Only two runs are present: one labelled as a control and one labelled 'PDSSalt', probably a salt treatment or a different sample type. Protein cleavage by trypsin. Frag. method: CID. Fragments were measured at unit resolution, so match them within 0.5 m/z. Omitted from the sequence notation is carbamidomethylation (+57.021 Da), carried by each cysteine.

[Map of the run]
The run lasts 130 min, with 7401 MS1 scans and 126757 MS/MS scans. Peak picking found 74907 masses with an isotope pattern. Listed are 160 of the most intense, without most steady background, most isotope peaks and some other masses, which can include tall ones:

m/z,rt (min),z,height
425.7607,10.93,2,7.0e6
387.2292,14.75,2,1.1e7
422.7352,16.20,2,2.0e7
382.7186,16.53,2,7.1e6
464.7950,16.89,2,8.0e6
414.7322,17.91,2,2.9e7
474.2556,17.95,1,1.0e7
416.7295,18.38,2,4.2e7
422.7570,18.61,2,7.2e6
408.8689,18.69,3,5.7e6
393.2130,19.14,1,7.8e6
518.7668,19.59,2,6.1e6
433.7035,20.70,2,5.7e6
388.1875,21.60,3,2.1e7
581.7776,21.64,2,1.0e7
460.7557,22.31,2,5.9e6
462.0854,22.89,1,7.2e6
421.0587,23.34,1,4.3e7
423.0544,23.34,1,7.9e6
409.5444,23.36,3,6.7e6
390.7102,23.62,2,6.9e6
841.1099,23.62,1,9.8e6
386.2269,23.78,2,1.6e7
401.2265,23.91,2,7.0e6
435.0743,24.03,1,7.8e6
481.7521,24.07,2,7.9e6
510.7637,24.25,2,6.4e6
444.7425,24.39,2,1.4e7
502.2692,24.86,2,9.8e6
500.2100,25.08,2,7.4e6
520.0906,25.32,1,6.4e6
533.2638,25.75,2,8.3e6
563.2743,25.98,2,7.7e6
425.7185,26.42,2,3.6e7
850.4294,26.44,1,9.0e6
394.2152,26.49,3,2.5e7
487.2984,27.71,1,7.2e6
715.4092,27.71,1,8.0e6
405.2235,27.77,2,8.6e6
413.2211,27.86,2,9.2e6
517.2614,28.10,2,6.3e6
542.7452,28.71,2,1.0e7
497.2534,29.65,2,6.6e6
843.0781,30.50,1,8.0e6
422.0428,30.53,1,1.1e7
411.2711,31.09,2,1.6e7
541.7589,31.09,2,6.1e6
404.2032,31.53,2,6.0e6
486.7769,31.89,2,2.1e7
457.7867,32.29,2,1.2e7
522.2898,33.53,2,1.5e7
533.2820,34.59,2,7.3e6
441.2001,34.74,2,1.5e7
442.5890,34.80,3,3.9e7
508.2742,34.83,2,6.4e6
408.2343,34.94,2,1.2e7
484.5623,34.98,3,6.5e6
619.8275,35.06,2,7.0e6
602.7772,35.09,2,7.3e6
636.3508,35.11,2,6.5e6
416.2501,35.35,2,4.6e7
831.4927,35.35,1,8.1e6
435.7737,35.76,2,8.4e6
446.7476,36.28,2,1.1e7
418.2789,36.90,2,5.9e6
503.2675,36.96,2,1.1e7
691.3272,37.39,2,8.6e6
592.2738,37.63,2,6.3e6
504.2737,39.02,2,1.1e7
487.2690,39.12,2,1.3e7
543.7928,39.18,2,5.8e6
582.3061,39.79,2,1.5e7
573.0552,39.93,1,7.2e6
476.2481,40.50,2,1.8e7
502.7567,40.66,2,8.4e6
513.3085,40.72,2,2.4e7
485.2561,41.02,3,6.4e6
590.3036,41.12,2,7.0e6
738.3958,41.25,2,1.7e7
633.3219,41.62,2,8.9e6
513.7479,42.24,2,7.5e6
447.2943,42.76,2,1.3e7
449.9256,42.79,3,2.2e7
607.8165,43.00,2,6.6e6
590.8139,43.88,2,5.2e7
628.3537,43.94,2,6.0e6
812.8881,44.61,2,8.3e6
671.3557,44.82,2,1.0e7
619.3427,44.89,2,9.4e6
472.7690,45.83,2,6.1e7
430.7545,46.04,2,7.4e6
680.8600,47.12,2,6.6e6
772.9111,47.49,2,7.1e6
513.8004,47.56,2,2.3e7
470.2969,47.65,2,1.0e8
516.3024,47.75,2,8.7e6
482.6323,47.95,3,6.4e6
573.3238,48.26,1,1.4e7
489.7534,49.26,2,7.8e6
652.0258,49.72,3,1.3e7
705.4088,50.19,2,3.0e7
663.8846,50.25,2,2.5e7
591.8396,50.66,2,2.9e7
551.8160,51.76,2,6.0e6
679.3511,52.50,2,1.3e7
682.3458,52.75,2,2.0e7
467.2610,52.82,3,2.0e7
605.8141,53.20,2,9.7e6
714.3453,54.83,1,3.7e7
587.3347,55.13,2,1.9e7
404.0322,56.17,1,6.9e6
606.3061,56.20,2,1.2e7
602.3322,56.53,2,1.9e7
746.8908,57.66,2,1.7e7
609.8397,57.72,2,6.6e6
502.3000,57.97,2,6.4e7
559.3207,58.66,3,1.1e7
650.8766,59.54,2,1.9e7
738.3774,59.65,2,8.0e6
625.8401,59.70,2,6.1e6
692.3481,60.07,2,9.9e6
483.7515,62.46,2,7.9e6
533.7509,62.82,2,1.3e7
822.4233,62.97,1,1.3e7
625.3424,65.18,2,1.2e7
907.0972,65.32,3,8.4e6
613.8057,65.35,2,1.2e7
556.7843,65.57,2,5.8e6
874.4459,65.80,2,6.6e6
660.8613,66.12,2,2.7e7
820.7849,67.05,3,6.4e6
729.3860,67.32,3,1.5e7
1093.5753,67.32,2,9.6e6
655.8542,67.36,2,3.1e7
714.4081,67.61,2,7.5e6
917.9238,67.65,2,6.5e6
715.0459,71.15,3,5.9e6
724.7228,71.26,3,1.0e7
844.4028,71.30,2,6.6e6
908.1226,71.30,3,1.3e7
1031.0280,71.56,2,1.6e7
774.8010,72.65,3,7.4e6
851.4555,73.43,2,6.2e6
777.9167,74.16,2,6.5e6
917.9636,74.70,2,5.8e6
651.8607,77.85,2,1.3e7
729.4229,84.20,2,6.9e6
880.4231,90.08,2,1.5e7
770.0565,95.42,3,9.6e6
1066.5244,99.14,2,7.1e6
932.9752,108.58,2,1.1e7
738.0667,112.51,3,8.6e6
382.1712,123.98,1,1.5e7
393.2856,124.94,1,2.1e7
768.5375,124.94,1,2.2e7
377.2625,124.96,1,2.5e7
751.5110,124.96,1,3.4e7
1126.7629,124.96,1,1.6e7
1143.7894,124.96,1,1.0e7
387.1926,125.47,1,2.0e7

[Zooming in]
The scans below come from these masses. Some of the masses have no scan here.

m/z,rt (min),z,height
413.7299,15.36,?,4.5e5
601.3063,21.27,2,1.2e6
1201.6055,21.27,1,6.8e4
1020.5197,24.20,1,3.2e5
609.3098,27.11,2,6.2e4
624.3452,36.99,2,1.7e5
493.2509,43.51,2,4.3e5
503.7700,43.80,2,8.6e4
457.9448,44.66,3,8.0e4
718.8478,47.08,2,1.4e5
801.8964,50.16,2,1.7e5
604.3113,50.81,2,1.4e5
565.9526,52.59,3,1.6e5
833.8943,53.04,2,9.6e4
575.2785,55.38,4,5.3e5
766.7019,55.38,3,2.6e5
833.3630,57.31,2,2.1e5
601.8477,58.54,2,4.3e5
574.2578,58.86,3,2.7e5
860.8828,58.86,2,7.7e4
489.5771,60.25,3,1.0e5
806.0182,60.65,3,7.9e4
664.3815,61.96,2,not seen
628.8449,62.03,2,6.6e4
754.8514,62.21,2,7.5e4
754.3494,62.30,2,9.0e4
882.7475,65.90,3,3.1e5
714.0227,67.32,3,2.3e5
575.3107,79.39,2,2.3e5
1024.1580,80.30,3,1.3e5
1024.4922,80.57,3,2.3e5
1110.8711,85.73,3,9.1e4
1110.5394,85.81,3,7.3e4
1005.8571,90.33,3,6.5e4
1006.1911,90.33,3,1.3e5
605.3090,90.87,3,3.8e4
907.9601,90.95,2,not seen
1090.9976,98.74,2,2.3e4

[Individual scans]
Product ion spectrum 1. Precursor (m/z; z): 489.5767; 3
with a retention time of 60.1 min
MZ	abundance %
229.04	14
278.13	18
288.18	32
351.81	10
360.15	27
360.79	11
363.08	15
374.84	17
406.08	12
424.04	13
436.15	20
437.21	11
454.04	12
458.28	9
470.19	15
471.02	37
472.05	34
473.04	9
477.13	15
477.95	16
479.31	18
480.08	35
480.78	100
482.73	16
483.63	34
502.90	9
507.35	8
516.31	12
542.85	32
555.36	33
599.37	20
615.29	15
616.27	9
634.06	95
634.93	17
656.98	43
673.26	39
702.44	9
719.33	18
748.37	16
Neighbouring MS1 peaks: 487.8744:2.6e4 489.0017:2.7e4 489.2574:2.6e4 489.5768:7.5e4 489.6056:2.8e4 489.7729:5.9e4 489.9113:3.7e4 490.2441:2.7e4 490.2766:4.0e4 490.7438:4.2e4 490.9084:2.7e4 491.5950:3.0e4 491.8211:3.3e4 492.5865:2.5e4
Assignment: GPDILHDPWFNR
Confidence in the match: 0.90
Fragment annotation:
374.84  b7 2+
436.15  y3
483.63  precursor-H2O 3+
507.35  b9-H2O 2+
516.31  b9 2+
542.85  y8 2+
599.37  y9 2+
656.98  y10 2+
719.33  y5
748.37  b7

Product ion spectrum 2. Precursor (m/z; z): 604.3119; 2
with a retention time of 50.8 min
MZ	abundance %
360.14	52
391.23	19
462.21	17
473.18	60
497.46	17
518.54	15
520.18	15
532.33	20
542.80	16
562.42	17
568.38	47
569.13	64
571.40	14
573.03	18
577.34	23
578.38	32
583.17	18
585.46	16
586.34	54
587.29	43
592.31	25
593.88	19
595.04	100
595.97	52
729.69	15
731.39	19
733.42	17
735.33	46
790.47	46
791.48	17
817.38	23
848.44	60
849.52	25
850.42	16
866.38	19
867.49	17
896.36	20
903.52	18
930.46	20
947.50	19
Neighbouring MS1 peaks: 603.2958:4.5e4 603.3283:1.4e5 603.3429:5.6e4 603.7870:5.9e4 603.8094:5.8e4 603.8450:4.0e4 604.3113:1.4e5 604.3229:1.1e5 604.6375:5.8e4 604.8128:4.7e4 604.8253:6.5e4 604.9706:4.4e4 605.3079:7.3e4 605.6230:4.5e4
Assignment: SGCLGSAIAIMK
Confidence in the match: 0.99
Fragment annotation:
391.23  y3
462.21  y4
532.33  y10 2+
562.42  b6
595.04  precursor-H2O 2+
733.42  y7
790.47  y8
791.48  y8 iso1
817.38  b9
903.52  y9
930.46  b10

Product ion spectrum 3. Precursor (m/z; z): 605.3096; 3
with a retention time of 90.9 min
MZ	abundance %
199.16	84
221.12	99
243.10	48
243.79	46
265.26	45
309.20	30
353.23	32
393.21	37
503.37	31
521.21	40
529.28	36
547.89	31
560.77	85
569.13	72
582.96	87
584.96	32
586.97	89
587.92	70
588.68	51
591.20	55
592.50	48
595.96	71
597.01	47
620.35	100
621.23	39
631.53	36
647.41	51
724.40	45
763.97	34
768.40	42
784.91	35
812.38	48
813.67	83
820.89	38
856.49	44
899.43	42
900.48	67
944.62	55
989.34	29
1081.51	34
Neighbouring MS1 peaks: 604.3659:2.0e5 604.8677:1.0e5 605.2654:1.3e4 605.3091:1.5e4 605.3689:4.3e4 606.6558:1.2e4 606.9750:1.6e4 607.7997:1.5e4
Assignment: STVTYIDDWIVQFAR
Confidence in the match: 0.90
Fragment annotation:
393.21  y3
503.37  y4-H2O
521.21  y4
620.35  y5
621.23  y5 iso1
647.41  b11 2+
763.97  y12 2+
784.91  b13 2+
813.67  y13 2+
820.89  b14 2+
1081.51  b9

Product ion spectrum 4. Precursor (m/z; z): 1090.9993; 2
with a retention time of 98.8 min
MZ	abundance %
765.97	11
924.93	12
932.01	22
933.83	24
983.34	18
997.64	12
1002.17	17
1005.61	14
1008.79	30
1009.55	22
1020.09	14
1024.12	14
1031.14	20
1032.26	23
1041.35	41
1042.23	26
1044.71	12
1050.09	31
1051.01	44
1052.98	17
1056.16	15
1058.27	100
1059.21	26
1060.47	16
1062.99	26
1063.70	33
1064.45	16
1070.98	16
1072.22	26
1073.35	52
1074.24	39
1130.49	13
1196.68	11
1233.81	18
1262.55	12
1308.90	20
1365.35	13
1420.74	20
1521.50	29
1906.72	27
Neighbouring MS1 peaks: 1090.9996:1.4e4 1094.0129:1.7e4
Assignment: AAGDPFTDEFFEAFQAVYR
Confidence in the match: 0.90
Fragment annotation:
924.93  y15-H2O 2+
933.83  y15 2+
983.34  y8
1020.09  y17 2+
1051.01  b10
1130.49  y9
1521.50  y12

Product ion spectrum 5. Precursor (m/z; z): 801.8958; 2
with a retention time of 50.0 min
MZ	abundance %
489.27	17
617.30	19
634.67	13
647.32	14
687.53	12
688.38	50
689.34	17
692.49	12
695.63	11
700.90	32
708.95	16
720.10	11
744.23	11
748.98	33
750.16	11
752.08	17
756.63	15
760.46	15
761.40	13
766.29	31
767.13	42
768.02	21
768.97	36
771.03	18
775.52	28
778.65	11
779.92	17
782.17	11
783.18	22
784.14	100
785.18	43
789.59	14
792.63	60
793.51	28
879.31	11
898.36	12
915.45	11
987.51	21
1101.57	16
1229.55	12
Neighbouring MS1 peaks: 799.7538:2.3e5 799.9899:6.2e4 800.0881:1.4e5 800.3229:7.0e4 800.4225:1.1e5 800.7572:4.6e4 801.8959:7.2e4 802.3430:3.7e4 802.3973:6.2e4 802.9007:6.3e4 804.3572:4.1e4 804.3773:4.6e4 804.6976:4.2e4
Assignment: TTGGGQNWLAQDLNK
Confidence in the match: 0.99
Fragment annotation:
489.27  y4
617.30  y5
688.38  y6
689.34  y6 iso1
700.90  y13 2+
792.63  precursor-H2O 2+
898.36  b9-NH3
915.45  b9
987.51  y8
1101.57  y9
1229.55  b12 or y10

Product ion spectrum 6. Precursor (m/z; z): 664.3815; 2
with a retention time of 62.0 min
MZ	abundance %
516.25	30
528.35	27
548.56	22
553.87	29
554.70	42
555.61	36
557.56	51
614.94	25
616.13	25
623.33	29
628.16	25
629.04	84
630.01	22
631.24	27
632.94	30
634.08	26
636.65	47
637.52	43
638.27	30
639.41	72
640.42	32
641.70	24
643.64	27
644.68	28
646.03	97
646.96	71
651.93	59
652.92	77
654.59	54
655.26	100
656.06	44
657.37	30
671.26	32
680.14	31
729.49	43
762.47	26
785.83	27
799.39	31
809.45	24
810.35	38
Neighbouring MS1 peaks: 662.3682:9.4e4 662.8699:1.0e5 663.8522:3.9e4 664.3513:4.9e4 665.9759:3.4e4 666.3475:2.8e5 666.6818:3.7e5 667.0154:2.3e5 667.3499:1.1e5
Assignment: TLQELQVLVER
Confidence in the match: 0.30
Fragment annotation:
516.25  y4
557.56  y9 2+
655.26  precursor-H2O 2+

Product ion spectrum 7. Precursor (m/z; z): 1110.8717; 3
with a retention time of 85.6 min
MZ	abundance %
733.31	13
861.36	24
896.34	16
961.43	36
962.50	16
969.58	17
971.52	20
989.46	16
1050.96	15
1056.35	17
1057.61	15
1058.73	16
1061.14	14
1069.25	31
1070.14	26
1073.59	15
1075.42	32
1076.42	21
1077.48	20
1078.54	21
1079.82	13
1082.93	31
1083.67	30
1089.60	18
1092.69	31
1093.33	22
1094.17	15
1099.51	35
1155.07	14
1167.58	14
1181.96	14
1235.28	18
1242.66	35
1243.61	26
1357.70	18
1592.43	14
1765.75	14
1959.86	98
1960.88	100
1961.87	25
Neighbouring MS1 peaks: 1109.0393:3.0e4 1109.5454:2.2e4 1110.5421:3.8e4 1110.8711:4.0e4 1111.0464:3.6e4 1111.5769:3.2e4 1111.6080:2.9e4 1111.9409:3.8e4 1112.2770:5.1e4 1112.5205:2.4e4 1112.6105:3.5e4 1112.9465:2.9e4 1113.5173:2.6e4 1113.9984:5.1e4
Assignment: KELAELDAVLAELGISENTSDAAQDGNNNAEK picked at isotope +1
Confidence in the match: 0.60
Fragment annotation:
861.36  y8
969.58  b9
971.52  y9-H2O
989.46  y9
1082.93  b10
1235.28  b24 2+
1592.43  b31 2+ or y31-H2O 2+

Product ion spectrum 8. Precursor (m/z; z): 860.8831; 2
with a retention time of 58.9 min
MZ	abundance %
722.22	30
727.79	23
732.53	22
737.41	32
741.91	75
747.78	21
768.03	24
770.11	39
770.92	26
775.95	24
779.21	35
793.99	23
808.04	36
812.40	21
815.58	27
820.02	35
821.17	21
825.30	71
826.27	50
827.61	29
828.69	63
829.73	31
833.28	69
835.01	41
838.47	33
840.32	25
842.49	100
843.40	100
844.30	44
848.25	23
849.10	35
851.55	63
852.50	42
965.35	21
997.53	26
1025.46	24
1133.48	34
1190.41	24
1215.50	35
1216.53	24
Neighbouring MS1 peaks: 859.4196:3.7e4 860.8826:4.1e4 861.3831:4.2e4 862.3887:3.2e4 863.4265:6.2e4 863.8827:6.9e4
Assignment: KFDDEIRNDYWGY
Confidence in the match: 0.90
Fragment annotation:
1133.48  b9
1215.50  y9
1216.53  y9 iso1

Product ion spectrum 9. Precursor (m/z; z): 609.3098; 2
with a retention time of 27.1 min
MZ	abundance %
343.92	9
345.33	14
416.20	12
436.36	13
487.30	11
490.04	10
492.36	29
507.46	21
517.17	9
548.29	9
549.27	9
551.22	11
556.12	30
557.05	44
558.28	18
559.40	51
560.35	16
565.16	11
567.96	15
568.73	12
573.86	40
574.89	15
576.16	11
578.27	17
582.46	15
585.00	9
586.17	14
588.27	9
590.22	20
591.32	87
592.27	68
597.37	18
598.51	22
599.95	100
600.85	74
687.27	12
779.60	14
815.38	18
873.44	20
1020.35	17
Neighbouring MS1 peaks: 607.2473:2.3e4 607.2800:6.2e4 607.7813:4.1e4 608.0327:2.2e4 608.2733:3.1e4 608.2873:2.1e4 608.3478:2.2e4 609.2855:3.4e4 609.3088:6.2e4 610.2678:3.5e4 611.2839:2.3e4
Assignment: VSSEQEAAAAVR
Confidence in the match: 0.99
Fragment annotation:
345.33  y3
416.20  y4
487.30  y5
599.95  precursor-H2O 2+
687.27  y7
815.38  y8
873.44  b9

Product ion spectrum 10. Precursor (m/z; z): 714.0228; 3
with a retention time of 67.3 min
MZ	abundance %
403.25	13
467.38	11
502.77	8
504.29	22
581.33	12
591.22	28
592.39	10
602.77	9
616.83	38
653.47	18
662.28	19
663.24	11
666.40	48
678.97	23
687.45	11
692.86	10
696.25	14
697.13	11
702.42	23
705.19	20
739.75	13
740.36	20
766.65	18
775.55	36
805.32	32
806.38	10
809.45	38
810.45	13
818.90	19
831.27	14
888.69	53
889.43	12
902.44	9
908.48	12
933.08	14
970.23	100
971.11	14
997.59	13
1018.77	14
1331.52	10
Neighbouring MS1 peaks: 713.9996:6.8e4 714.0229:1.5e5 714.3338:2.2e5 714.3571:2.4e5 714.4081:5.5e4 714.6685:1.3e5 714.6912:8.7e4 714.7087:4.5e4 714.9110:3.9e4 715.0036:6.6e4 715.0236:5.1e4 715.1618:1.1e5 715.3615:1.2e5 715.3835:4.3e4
Assignment: NSYDEILTSLAKPGGGADFGK
Confidence in the match: 0.99
Fragment annotation:
403.25  y9 2+
467.38  y10 2+
502.77  y11 2+
591.22  b5-H2O
592.39  b5-H2O iso1
602.77  y13 2+
653.47  y14 2+
705.19  b6-NH3
766.65  y16 2+
805.32  y9
806.38  y9 iso1
831.27  y17 2+
888.69  y18 2+
908.48  a8
970.23  y19 2+
997.59  b20 2+

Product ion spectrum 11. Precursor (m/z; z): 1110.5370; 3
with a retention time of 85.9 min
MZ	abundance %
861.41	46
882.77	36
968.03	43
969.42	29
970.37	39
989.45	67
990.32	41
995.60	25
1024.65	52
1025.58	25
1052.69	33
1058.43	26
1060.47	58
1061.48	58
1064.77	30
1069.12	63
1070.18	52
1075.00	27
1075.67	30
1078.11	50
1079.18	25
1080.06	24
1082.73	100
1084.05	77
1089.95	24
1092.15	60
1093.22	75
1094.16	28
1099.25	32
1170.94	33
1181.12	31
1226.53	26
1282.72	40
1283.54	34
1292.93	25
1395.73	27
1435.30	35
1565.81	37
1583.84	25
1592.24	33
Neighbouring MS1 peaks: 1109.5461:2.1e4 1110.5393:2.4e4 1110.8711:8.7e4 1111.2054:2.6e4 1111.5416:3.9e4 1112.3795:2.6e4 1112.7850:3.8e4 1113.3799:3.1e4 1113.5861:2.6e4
Assignment: KELAELDAVLAELGISENTSDAAQDGNNNAEK
Confidence in the match: 0.90
Fragment annotation:
861.41  y8
882.77  y17 2+ or b17-H2O 2+
968.03  y19 2+
969.42  b9
989.45  y9
990.32  y9 iso1
1024.65  y20 2+
1060.47  y10
1082.73  b10
1170.94  b23 2+
1181.12  y23 2+
1226.53  b24-H2O 2+ or b24-NH3 2+
1282.72  b12
1283.54  b12 iso1
1292.93  b25 2+
1395.73  b13
1435.30  b28 2+
1565.81  b15
1592.24  b31 2+

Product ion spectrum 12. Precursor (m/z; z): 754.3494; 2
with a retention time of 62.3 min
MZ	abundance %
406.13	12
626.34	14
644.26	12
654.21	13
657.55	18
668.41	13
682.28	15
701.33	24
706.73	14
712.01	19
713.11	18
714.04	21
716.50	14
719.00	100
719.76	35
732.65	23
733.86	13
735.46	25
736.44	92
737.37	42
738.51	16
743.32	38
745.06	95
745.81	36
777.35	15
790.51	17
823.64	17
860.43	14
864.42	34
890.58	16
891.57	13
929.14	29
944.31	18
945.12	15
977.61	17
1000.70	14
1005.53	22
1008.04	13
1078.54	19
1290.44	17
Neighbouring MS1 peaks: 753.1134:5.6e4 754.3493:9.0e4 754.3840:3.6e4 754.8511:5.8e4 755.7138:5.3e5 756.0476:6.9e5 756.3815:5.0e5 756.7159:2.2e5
Assignment: DNAETISELEGMAK
Confidence in the match: 0.99
Fragment annotation:
406.13  y4
626.34  b6-H2O
644.26  b6
745.06  precursor-H2O 2+
777.35  y7
860.43  b8
864.42  y8
977.61  y9
1078.54  y10
1290.44  b12

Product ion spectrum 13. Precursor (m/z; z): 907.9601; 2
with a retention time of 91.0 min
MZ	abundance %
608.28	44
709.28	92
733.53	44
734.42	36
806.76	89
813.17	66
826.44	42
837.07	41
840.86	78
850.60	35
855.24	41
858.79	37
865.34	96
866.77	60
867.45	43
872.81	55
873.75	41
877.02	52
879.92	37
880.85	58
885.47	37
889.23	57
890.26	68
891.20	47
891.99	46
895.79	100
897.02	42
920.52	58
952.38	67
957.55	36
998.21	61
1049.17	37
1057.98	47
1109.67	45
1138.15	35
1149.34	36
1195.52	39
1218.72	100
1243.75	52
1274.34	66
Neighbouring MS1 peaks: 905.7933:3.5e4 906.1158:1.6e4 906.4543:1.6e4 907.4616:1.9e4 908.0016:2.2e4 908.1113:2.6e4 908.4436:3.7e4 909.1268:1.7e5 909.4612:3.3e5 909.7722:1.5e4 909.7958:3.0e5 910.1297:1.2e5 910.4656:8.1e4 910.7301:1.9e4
Assignment: unidentified

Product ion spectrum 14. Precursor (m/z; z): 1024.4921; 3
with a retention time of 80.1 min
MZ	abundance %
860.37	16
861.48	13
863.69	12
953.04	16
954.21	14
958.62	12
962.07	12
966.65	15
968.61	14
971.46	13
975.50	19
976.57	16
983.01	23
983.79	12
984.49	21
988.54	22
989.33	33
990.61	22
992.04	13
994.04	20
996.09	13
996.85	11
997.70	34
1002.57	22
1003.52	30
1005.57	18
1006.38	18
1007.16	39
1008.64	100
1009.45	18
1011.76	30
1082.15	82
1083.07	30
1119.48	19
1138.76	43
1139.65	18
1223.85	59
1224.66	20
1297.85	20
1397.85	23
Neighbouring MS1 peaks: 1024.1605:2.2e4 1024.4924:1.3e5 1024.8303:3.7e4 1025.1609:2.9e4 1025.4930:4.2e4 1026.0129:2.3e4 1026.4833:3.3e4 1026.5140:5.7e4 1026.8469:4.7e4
Assignment: LYSNFGLLFPYGHEELAVCEDVDQVR picked at isotope +1
Confidence in the match: 0.90
Fragment annotation:
860.37  y7
1008.64  y17 2+
1082.15  y18 2+
1119.48  y9
1138.76  y19 2+
1223.85  y21 2+
1397.85  y24 2+

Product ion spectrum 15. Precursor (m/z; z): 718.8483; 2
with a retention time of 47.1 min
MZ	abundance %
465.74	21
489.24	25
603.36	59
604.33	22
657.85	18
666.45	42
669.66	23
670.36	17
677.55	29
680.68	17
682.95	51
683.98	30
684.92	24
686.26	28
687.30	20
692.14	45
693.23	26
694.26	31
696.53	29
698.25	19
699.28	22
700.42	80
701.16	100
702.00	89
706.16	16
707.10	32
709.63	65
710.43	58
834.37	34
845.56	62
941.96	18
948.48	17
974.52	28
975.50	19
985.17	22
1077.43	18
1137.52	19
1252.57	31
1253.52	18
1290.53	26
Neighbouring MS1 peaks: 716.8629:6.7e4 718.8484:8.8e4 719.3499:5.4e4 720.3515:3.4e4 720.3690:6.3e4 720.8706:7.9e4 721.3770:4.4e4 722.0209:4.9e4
Assignment: ALDYEELNENVK
Confidence in the match: 0.99
Fragment annotation:
489.24  y4
603.36  y5
604.33  y5 iso1
699.28  y6-NH3
709.63  precursor-H2O 2+
834.37  b7
845.56  y7
948.48  b8
974.52  y8
975.50  y8 iso1
1077.43  b9
1137.52  y9
1252.57  y10
1253.52  y10 iso1
1290.53  b11

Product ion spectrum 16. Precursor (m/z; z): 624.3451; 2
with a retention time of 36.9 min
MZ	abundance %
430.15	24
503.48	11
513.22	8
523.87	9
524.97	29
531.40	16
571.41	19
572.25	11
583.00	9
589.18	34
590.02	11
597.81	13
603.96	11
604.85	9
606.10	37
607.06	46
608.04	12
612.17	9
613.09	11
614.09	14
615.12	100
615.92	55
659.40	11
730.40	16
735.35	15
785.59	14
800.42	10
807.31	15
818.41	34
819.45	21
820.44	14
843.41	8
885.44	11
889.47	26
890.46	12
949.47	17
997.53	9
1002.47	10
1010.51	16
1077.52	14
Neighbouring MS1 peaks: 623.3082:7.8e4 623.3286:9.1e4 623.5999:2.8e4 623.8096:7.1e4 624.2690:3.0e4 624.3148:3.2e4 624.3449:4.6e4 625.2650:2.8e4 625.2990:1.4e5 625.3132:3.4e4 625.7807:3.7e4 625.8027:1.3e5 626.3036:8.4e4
Assignment: TGSIATQTVELK
Confidence in the match: 0.90
Fragment annotation:
430.15  b5
513.22  b6-H2O
589.18  y5
590.02  y5 iso1
615.12  precursor-H2O 2+
659.40  b7
800.42  y7-H2O
818.41  y7
819.45  y7 iso1
889.47  y8
890.46  y8 iso1
1002.47  y9

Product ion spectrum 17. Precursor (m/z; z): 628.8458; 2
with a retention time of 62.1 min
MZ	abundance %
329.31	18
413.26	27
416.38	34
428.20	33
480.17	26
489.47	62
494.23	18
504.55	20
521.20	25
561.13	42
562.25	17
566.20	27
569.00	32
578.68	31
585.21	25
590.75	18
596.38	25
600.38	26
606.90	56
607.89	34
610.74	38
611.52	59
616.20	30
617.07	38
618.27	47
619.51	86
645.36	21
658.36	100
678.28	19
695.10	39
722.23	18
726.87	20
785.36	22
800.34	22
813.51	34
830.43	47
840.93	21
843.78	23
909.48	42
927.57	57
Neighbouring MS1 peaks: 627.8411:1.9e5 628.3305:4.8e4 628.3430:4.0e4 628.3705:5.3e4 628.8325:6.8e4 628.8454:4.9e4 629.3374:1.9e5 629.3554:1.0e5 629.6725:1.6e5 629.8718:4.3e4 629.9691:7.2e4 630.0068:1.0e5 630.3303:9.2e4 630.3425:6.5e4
Assignment: unassigned

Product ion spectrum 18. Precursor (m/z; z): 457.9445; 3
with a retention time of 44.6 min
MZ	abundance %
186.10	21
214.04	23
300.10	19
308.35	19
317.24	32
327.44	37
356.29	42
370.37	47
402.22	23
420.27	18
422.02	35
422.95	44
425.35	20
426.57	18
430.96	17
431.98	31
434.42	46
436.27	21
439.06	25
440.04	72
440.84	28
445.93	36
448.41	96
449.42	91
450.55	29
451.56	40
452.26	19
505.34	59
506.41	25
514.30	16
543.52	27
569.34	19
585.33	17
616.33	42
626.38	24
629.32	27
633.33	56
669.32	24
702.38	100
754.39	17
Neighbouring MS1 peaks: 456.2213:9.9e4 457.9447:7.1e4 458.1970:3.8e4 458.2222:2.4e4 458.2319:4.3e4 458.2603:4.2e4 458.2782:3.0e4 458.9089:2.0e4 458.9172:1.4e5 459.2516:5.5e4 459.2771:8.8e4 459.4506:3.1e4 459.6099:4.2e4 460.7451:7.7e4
Assignment: LKDVLGIQGTSLK
Confidence in the match: 0.85
Fragment annotation:
308.35  y6-H2O 2+
317.24  y6 2+
370.37  b7 2+
402.22  y8 2+
425.35  b8-H2O 2+
434.42  b8 2+
448.41  y4
452.26  precursor-H2O 3+
505.34  y5
506.41  y5 iso1
569.34  b5
626.38  b6
633.33  y6

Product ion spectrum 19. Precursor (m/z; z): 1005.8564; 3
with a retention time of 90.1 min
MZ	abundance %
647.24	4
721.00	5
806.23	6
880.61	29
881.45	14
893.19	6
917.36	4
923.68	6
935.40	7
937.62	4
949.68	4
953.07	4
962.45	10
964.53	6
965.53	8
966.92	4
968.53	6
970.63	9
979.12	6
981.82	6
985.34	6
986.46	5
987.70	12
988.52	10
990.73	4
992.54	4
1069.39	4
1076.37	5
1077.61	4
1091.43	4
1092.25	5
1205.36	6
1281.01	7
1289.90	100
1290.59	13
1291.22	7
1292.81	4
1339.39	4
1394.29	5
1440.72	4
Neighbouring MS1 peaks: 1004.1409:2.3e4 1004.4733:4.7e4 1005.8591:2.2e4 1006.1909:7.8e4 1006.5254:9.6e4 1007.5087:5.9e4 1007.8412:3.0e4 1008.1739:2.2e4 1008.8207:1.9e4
Assignment: LPQVPGELPTLNDWENHLTTIFPEVR
Confidence in the match: 0.90
Fragment annotation:
647.24  y5
962.45  y8
992.54  y16 2+
1289.90  y22 2+
1339.39  y23 2+

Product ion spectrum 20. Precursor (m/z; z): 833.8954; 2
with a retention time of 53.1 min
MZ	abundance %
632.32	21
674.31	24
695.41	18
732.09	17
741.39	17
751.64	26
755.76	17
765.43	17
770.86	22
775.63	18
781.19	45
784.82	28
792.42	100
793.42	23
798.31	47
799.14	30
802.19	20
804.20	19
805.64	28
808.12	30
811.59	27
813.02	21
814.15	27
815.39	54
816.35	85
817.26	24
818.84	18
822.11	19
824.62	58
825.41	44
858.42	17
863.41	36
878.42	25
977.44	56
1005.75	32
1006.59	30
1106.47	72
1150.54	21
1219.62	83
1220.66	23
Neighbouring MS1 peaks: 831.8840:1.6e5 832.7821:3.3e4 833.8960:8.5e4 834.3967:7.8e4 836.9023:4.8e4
Assignment: YNAVLENACSELGAR
Confidence in the match: 0.99
Fragment annotation:
632.32  y6
695.41  y13 2+
792.42  y7
793.42  y7 iso1
824.62  precursor-H2O 2+
858.42  b8-NH3
863.41  y8
977.44  y9
1106.47  y10
1219.62  y11
1220.66  y11 iso1

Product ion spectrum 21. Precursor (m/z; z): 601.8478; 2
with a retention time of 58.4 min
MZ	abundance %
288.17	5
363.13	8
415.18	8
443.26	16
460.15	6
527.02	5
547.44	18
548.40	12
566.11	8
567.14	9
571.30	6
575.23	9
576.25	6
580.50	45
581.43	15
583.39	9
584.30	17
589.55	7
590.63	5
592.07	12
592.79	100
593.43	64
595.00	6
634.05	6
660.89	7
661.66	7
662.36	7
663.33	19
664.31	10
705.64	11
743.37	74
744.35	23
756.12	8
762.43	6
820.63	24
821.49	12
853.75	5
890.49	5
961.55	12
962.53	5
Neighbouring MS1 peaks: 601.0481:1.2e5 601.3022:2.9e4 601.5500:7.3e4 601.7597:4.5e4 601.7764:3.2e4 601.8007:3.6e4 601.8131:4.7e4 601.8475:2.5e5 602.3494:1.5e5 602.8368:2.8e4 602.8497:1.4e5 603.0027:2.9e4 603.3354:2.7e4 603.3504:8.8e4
Assignment: QIAFPLAVTSR
Confidence in the match: 0.90
Fragment annotation:
363.13  y3
443.26  b4-NH3
460.15  b4
592.79  precursor-H2O 2+
743.37  y7
744.35  y7 iso1
890.49  y8
961.55  y9
962.53  y9 iso1

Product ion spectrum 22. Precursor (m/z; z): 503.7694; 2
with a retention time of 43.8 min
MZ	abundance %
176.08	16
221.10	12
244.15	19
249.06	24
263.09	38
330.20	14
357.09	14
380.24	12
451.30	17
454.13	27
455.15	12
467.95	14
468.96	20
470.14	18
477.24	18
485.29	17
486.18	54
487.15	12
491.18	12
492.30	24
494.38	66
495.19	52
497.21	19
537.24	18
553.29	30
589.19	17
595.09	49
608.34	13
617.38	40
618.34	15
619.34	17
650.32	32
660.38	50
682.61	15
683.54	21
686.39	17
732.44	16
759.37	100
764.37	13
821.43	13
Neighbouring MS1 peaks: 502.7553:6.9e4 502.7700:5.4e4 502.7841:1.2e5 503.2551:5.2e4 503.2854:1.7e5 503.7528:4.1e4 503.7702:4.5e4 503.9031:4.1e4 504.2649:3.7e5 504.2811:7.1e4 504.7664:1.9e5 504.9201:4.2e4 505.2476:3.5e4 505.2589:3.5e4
Assignment: DAAVLFQSR
Confidence in the match: 0.90
Fragment annotation:
244.15  y2-H2O
357.09  b4
494.38  precursor-H2O 2+
537.24  y4
617.38  b6
618.34  b6 iso1
650.32  y5
732.44  y6-NH3

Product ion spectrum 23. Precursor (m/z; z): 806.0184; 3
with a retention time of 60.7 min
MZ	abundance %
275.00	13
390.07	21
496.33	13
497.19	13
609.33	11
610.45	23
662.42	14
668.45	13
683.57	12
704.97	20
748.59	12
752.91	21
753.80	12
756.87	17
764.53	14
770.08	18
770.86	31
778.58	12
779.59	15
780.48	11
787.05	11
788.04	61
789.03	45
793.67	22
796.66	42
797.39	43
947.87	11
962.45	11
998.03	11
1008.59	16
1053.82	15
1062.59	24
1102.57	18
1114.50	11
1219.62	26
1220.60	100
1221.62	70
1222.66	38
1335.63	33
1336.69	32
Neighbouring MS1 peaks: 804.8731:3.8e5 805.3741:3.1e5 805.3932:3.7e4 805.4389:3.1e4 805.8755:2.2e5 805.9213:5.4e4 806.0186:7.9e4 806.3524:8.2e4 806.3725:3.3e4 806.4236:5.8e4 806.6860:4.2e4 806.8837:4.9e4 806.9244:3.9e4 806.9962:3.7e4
Assignment: YEEMDKEAQAQMNEELSGWK
Confidence in the match: 0.90
Fragment annotation:
390.07  y3
662.42  b11 2+
668.45  b5
796.66  b6
962.45  y8
998.03  y17 2+
1062.59  y18 2+

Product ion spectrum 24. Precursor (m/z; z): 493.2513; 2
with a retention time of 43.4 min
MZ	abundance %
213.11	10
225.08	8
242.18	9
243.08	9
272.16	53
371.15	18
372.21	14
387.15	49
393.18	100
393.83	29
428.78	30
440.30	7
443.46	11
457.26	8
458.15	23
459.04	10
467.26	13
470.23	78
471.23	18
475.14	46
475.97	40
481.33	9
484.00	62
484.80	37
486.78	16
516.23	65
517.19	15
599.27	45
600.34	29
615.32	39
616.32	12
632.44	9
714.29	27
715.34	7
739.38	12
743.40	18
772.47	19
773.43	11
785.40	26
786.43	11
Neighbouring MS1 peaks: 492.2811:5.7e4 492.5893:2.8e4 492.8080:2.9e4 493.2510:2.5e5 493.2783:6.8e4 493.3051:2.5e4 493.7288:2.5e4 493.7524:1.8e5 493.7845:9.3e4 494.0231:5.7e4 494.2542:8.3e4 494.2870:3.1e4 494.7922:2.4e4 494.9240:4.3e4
Assignment: (ac)-SLQVEDPR
Confidence in the match: 0.99
Fragment annotation:
225.08  b2-H2O
243.08  b2
272.16  y2
371.15  b3
387.15  y3
428.78  y7 2+
470.23  b4
471.23  b4 iso1
484.00  precursor-H2O 2+
516.23  y4
517.19  y4 iso1
599.27  b5
615.32  y5
616.32  y5 iso1
714.29  b6
715.34  b6 iso1
743.40  y6

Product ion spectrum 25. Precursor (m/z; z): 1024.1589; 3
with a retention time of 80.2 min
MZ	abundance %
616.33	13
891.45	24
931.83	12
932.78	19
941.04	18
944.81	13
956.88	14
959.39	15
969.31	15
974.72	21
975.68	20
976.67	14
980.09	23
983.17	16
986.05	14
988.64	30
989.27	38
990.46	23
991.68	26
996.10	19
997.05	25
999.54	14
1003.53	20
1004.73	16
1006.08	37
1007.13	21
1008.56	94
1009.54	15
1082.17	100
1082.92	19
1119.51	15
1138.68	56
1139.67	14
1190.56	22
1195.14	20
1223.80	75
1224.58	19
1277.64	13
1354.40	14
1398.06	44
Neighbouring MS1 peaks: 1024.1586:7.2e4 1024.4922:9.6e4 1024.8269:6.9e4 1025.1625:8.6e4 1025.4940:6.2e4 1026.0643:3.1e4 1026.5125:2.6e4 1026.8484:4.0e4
Assignment: LYSNFGLLFPYGHEELAVCEDVDQVR
Confidence in the match: 0.90
Fragment annotation:
616.33  y5
891.45  b8-NH3
941.04  b16 2+
1008.56  y17 2+
1082.17  y18 2+
1119.51  y9
1138.68  y19 2+
1190.56  y10
1195.14  y20 2+
1223.80  y21 2+
1277.64  b22 2+
1354.40  y23 2+
1398.06  y24 2+

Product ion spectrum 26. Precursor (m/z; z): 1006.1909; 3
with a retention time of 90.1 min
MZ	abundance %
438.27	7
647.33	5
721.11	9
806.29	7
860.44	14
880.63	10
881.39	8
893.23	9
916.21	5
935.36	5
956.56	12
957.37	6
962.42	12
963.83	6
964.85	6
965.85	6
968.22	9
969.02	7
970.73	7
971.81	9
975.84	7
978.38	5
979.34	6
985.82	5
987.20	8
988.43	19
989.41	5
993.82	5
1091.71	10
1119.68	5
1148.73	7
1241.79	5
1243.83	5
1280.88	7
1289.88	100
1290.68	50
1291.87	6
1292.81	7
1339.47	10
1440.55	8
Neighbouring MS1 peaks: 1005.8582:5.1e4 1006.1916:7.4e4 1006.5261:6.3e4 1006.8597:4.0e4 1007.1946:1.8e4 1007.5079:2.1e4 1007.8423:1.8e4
Assignment: LPQVPGELPTLNDWENHLTTIFPEVR picked at isotope +1
Confidence in the match: 0.85
Fragment annotation:
438.27  b4
647.33  y5
721.11  b7
860.44  y22 3+
893.23  y23 3+ or b16-H2O 2+
962.42  y8
968.22  y25 3+
1091.71  y18 2+
1119.68  b20-H2O 2+
1289.88  y22 2+
1339.47  y23 2+

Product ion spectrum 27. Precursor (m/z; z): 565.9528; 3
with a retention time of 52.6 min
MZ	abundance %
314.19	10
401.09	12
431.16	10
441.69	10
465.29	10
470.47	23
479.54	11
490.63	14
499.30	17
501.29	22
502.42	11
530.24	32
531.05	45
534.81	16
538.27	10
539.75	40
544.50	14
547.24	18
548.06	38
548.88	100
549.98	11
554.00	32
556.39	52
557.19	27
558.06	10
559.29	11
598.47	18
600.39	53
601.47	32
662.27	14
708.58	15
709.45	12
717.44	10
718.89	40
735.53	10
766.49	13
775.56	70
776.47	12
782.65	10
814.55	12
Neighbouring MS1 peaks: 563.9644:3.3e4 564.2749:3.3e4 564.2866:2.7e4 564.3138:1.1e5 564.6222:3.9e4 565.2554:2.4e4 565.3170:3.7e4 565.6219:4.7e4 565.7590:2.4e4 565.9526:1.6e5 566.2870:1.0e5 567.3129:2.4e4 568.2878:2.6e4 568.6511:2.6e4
Assignment: EHELEDEDVVQIIK
Confidence in the match: 0.99
Fragment annotation:
441.69  b7 2+
499.30  b8 2+
501.29  y4
530.24  y9 2+
539.75  b9-H2O 2+
548.88  b9 2+
598.47  b10 2+
600.39  y5
662.27  b11 2+
718.89  b12 2+
766.49  b13-H2O 2+
775.56  b13 2+
814.55  y7

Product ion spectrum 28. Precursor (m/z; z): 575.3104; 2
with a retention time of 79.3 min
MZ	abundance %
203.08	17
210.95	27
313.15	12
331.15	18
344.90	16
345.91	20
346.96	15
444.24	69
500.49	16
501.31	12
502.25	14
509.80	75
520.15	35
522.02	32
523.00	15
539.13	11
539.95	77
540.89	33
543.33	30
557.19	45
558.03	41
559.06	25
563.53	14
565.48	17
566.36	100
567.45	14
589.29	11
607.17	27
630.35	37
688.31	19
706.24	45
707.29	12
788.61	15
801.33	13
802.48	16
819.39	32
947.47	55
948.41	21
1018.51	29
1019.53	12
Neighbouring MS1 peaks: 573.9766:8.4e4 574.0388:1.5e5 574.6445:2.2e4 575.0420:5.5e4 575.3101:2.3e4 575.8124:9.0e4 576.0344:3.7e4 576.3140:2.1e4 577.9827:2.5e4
Assignment: EFATASVLQAL
Confidence in the match: 0.99
Fragment annotation:
203.08  y2
313.15  y3-H2O
331.15  y3
444.24  y4
502.25  b5-H2O
520.15  b5
543.33  y5
566.36  precursor-H2O 2+
589.29  b6-H2O
607.17  b6
630.35  y6
688.31  b7-H2O
706.24  b7
707.29  b7 iso1
801.33  b8-H2O
802.48  y8
819.39  b8
947.47  b9
948.41  b9 iso1
1018.51  b10
1019.53  b10 iso1

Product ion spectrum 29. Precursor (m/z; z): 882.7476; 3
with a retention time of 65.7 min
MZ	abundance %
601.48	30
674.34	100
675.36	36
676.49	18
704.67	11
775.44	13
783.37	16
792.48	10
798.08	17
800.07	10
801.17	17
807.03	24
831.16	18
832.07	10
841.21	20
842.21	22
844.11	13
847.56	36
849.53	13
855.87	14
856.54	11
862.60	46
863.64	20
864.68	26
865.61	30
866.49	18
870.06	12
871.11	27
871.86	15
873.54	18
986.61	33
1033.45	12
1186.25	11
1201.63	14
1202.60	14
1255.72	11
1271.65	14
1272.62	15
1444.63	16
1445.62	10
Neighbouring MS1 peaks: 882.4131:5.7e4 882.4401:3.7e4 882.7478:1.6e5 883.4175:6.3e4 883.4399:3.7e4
Assignment: WAVELHDASSSSSSPAFPDPPGFTR picked at isotope +1
Confidence in the match: 0.60
Fragment annotation:
601.48  y11 2+
674.34  y6
675.36  y6 iso1
775.44  y15 2+
798.08  b16-H2O 2+
807.03  b16 2+
862.60  y17 2+
986.61  b19 2+
1033.45  y9
1201.63  y11
1271.65  y12-NH3
1444.63  b14
1445.62  b14 iso1

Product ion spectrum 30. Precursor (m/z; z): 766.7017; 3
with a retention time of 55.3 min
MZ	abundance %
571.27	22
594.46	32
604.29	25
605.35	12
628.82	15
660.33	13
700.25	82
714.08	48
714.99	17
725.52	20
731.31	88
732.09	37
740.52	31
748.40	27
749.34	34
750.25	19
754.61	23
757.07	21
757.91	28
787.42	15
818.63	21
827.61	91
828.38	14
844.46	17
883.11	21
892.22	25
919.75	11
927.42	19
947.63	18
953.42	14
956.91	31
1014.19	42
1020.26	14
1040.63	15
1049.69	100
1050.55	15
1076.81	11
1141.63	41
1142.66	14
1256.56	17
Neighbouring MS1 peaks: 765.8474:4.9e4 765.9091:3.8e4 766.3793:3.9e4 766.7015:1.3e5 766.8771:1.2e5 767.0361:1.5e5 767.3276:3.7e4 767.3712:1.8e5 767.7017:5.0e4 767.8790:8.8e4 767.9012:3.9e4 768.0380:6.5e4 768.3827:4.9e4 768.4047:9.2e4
Assignment: SLADEEPEKFQTHFSEYIK
Confidence in the match: 0.99
Fragment annotation:
628.82  b11-H2O 2+
700.25  y17 3+
714.08  y11 2+
757.07  b13 2+
818.63  y13-H2O 2+
827.61  y13 2+
883.11  y14-H2O 2+
892.22  y14 2+
947.63  y15-H2O 2+
956.91  y15 2+
1014.19  y16 2+
1020.26  b17 2+
1040.63  y17-H2O 2+
1049.69  y17 2+
1076.81  b18 2+
1256.56  b11-H2O

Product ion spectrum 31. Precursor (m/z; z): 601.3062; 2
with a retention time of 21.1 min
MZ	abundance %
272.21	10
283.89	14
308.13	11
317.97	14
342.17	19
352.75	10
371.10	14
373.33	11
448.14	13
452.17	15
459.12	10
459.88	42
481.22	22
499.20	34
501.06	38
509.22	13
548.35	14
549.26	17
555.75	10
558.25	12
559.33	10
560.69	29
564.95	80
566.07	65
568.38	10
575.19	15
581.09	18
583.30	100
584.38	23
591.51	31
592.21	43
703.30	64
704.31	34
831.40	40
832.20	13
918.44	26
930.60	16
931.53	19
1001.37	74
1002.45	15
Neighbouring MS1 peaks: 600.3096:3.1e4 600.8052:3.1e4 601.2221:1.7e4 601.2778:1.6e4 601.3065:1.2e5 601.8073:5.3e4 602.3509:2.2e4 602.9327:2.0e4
Assignment: TVAVQPSAGEDK
Confidence in the match: 0.90
Fragment annotation:
272.21  b3
371.10  b4
448.14  y4
481.22  b5-H2O
499.20  b5
592.21  precursor-H2O 2+
703.30  y7
704.31  y7 iso1
831.40  y8
832.20  y8 iso1
930.60  y9
1001.37  y10
1002.45  y10 iso1

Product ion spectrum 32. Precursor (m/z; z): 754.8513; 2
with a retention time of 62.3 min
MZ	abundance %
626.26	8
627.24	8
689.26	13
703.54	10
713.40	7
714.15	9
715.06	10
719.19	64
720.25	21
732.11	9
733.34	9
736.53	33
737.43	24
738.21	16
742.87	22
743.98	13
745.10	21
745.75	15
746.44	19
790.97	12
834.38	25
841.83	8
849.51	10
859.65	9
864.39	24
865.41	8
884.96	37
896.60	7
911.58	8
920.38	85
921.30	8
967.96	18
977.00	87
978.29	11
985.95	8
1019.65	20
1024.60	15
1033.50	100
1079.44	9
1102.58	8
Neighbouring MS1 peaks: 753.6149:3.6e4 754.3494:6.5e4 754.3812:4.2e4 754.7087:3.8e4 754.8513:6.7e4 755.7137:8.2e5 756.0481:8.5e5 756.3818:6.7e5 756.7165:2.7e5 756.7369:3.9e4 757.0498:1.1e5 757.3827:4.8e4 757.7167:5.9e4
Assignment: DNAETISELEGMAK picked at isotope +1
Confidence in the match: 0.60
Fragment annotation:
626.26  b6-H2O
627.24  b6-NH3
713.40  b7-H2O
864.39  y8
865.41  y8 iso1
1102.58  b10

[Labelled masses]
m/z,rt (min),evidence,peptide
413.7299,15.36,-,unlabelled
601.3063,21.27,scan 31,TVAVQPSAGEDK
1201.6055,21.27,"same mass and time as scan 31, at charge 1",TVAVQPSAGEDK
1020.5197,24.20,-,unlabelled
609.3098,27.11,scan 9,VSSEQEAAAAVR
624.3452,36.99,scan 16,TGSIATQTVELK
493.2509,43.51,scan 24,(ac)-SLQVEDPR
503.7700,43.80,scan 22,DAAVLFQSR
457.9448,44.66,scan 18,LKDVLGIQGTSLK
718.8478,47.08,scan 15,ALDYEELNENVK
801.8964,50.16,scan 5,TTGGGQNWLAQDLNK
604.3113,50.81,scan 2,SGCLGSAIAIMK
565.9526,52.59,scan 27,EHELEDEDVVQIIK
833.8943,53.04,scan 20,YNAVLENACSELGAR
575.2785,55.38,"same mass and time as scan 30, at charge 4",SLADEEPEKFQTHFSEYIK
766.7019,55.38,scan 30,SLADEEPEKFQTHFSEYIK
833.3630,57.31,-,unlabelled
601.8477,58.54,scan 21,QIAFPLAVTSR
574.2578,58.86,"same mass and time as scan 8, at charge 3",KFDDEIRNDYWGY
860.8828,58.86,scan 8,KFDDEIRNDYWGY
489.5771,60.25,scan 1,GPDILHDPWFNR
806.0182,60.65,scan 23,YEEMDKEAQAQMNEELSGWK
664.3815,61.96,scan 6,TLQELQVLVER (only a guess)
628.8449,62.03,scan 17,unlabelled
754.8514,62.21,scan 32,DNAETISELEGMAK picked at isotope +1 (uncertain)
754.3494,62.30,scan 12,DNAETISELEGMAK
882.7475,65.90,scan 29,WAVELHDASSSSSSPAFPDPPGFTR picked at isotope +1 (uncertain)
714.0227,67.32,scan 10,NSYDEILTSLAKPGGGADFGK
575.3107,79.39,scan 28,EFATASVLQAL
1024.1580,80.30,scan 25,LYSNFGLLFPYGHEELAVCEDVDQVR
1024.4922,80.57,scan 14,LYSNFGLLFPYGHEELAVCEDVDQVR picked at isotope +1
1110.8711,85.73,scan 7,KELAELDAVLAELGISENTSDAAQDGNNNAEK picked at isotope +1 (uncertain)
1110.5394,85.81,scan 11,KELAELDAVLAELGISENTSDAAQDGNNNAEK
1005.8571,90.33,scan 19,LPQVPGELPTLNDWENHLTTIFPEVR
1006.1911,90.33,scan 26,LPQVPGELPTLNDWENHLTTIFPEVR picked at isotope +1
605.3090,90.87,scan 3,STVTYIDDWIVQFAR
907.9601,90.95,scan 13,unlabelled
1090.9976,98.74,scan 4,AAGDPFTDEFFEAFQAVYR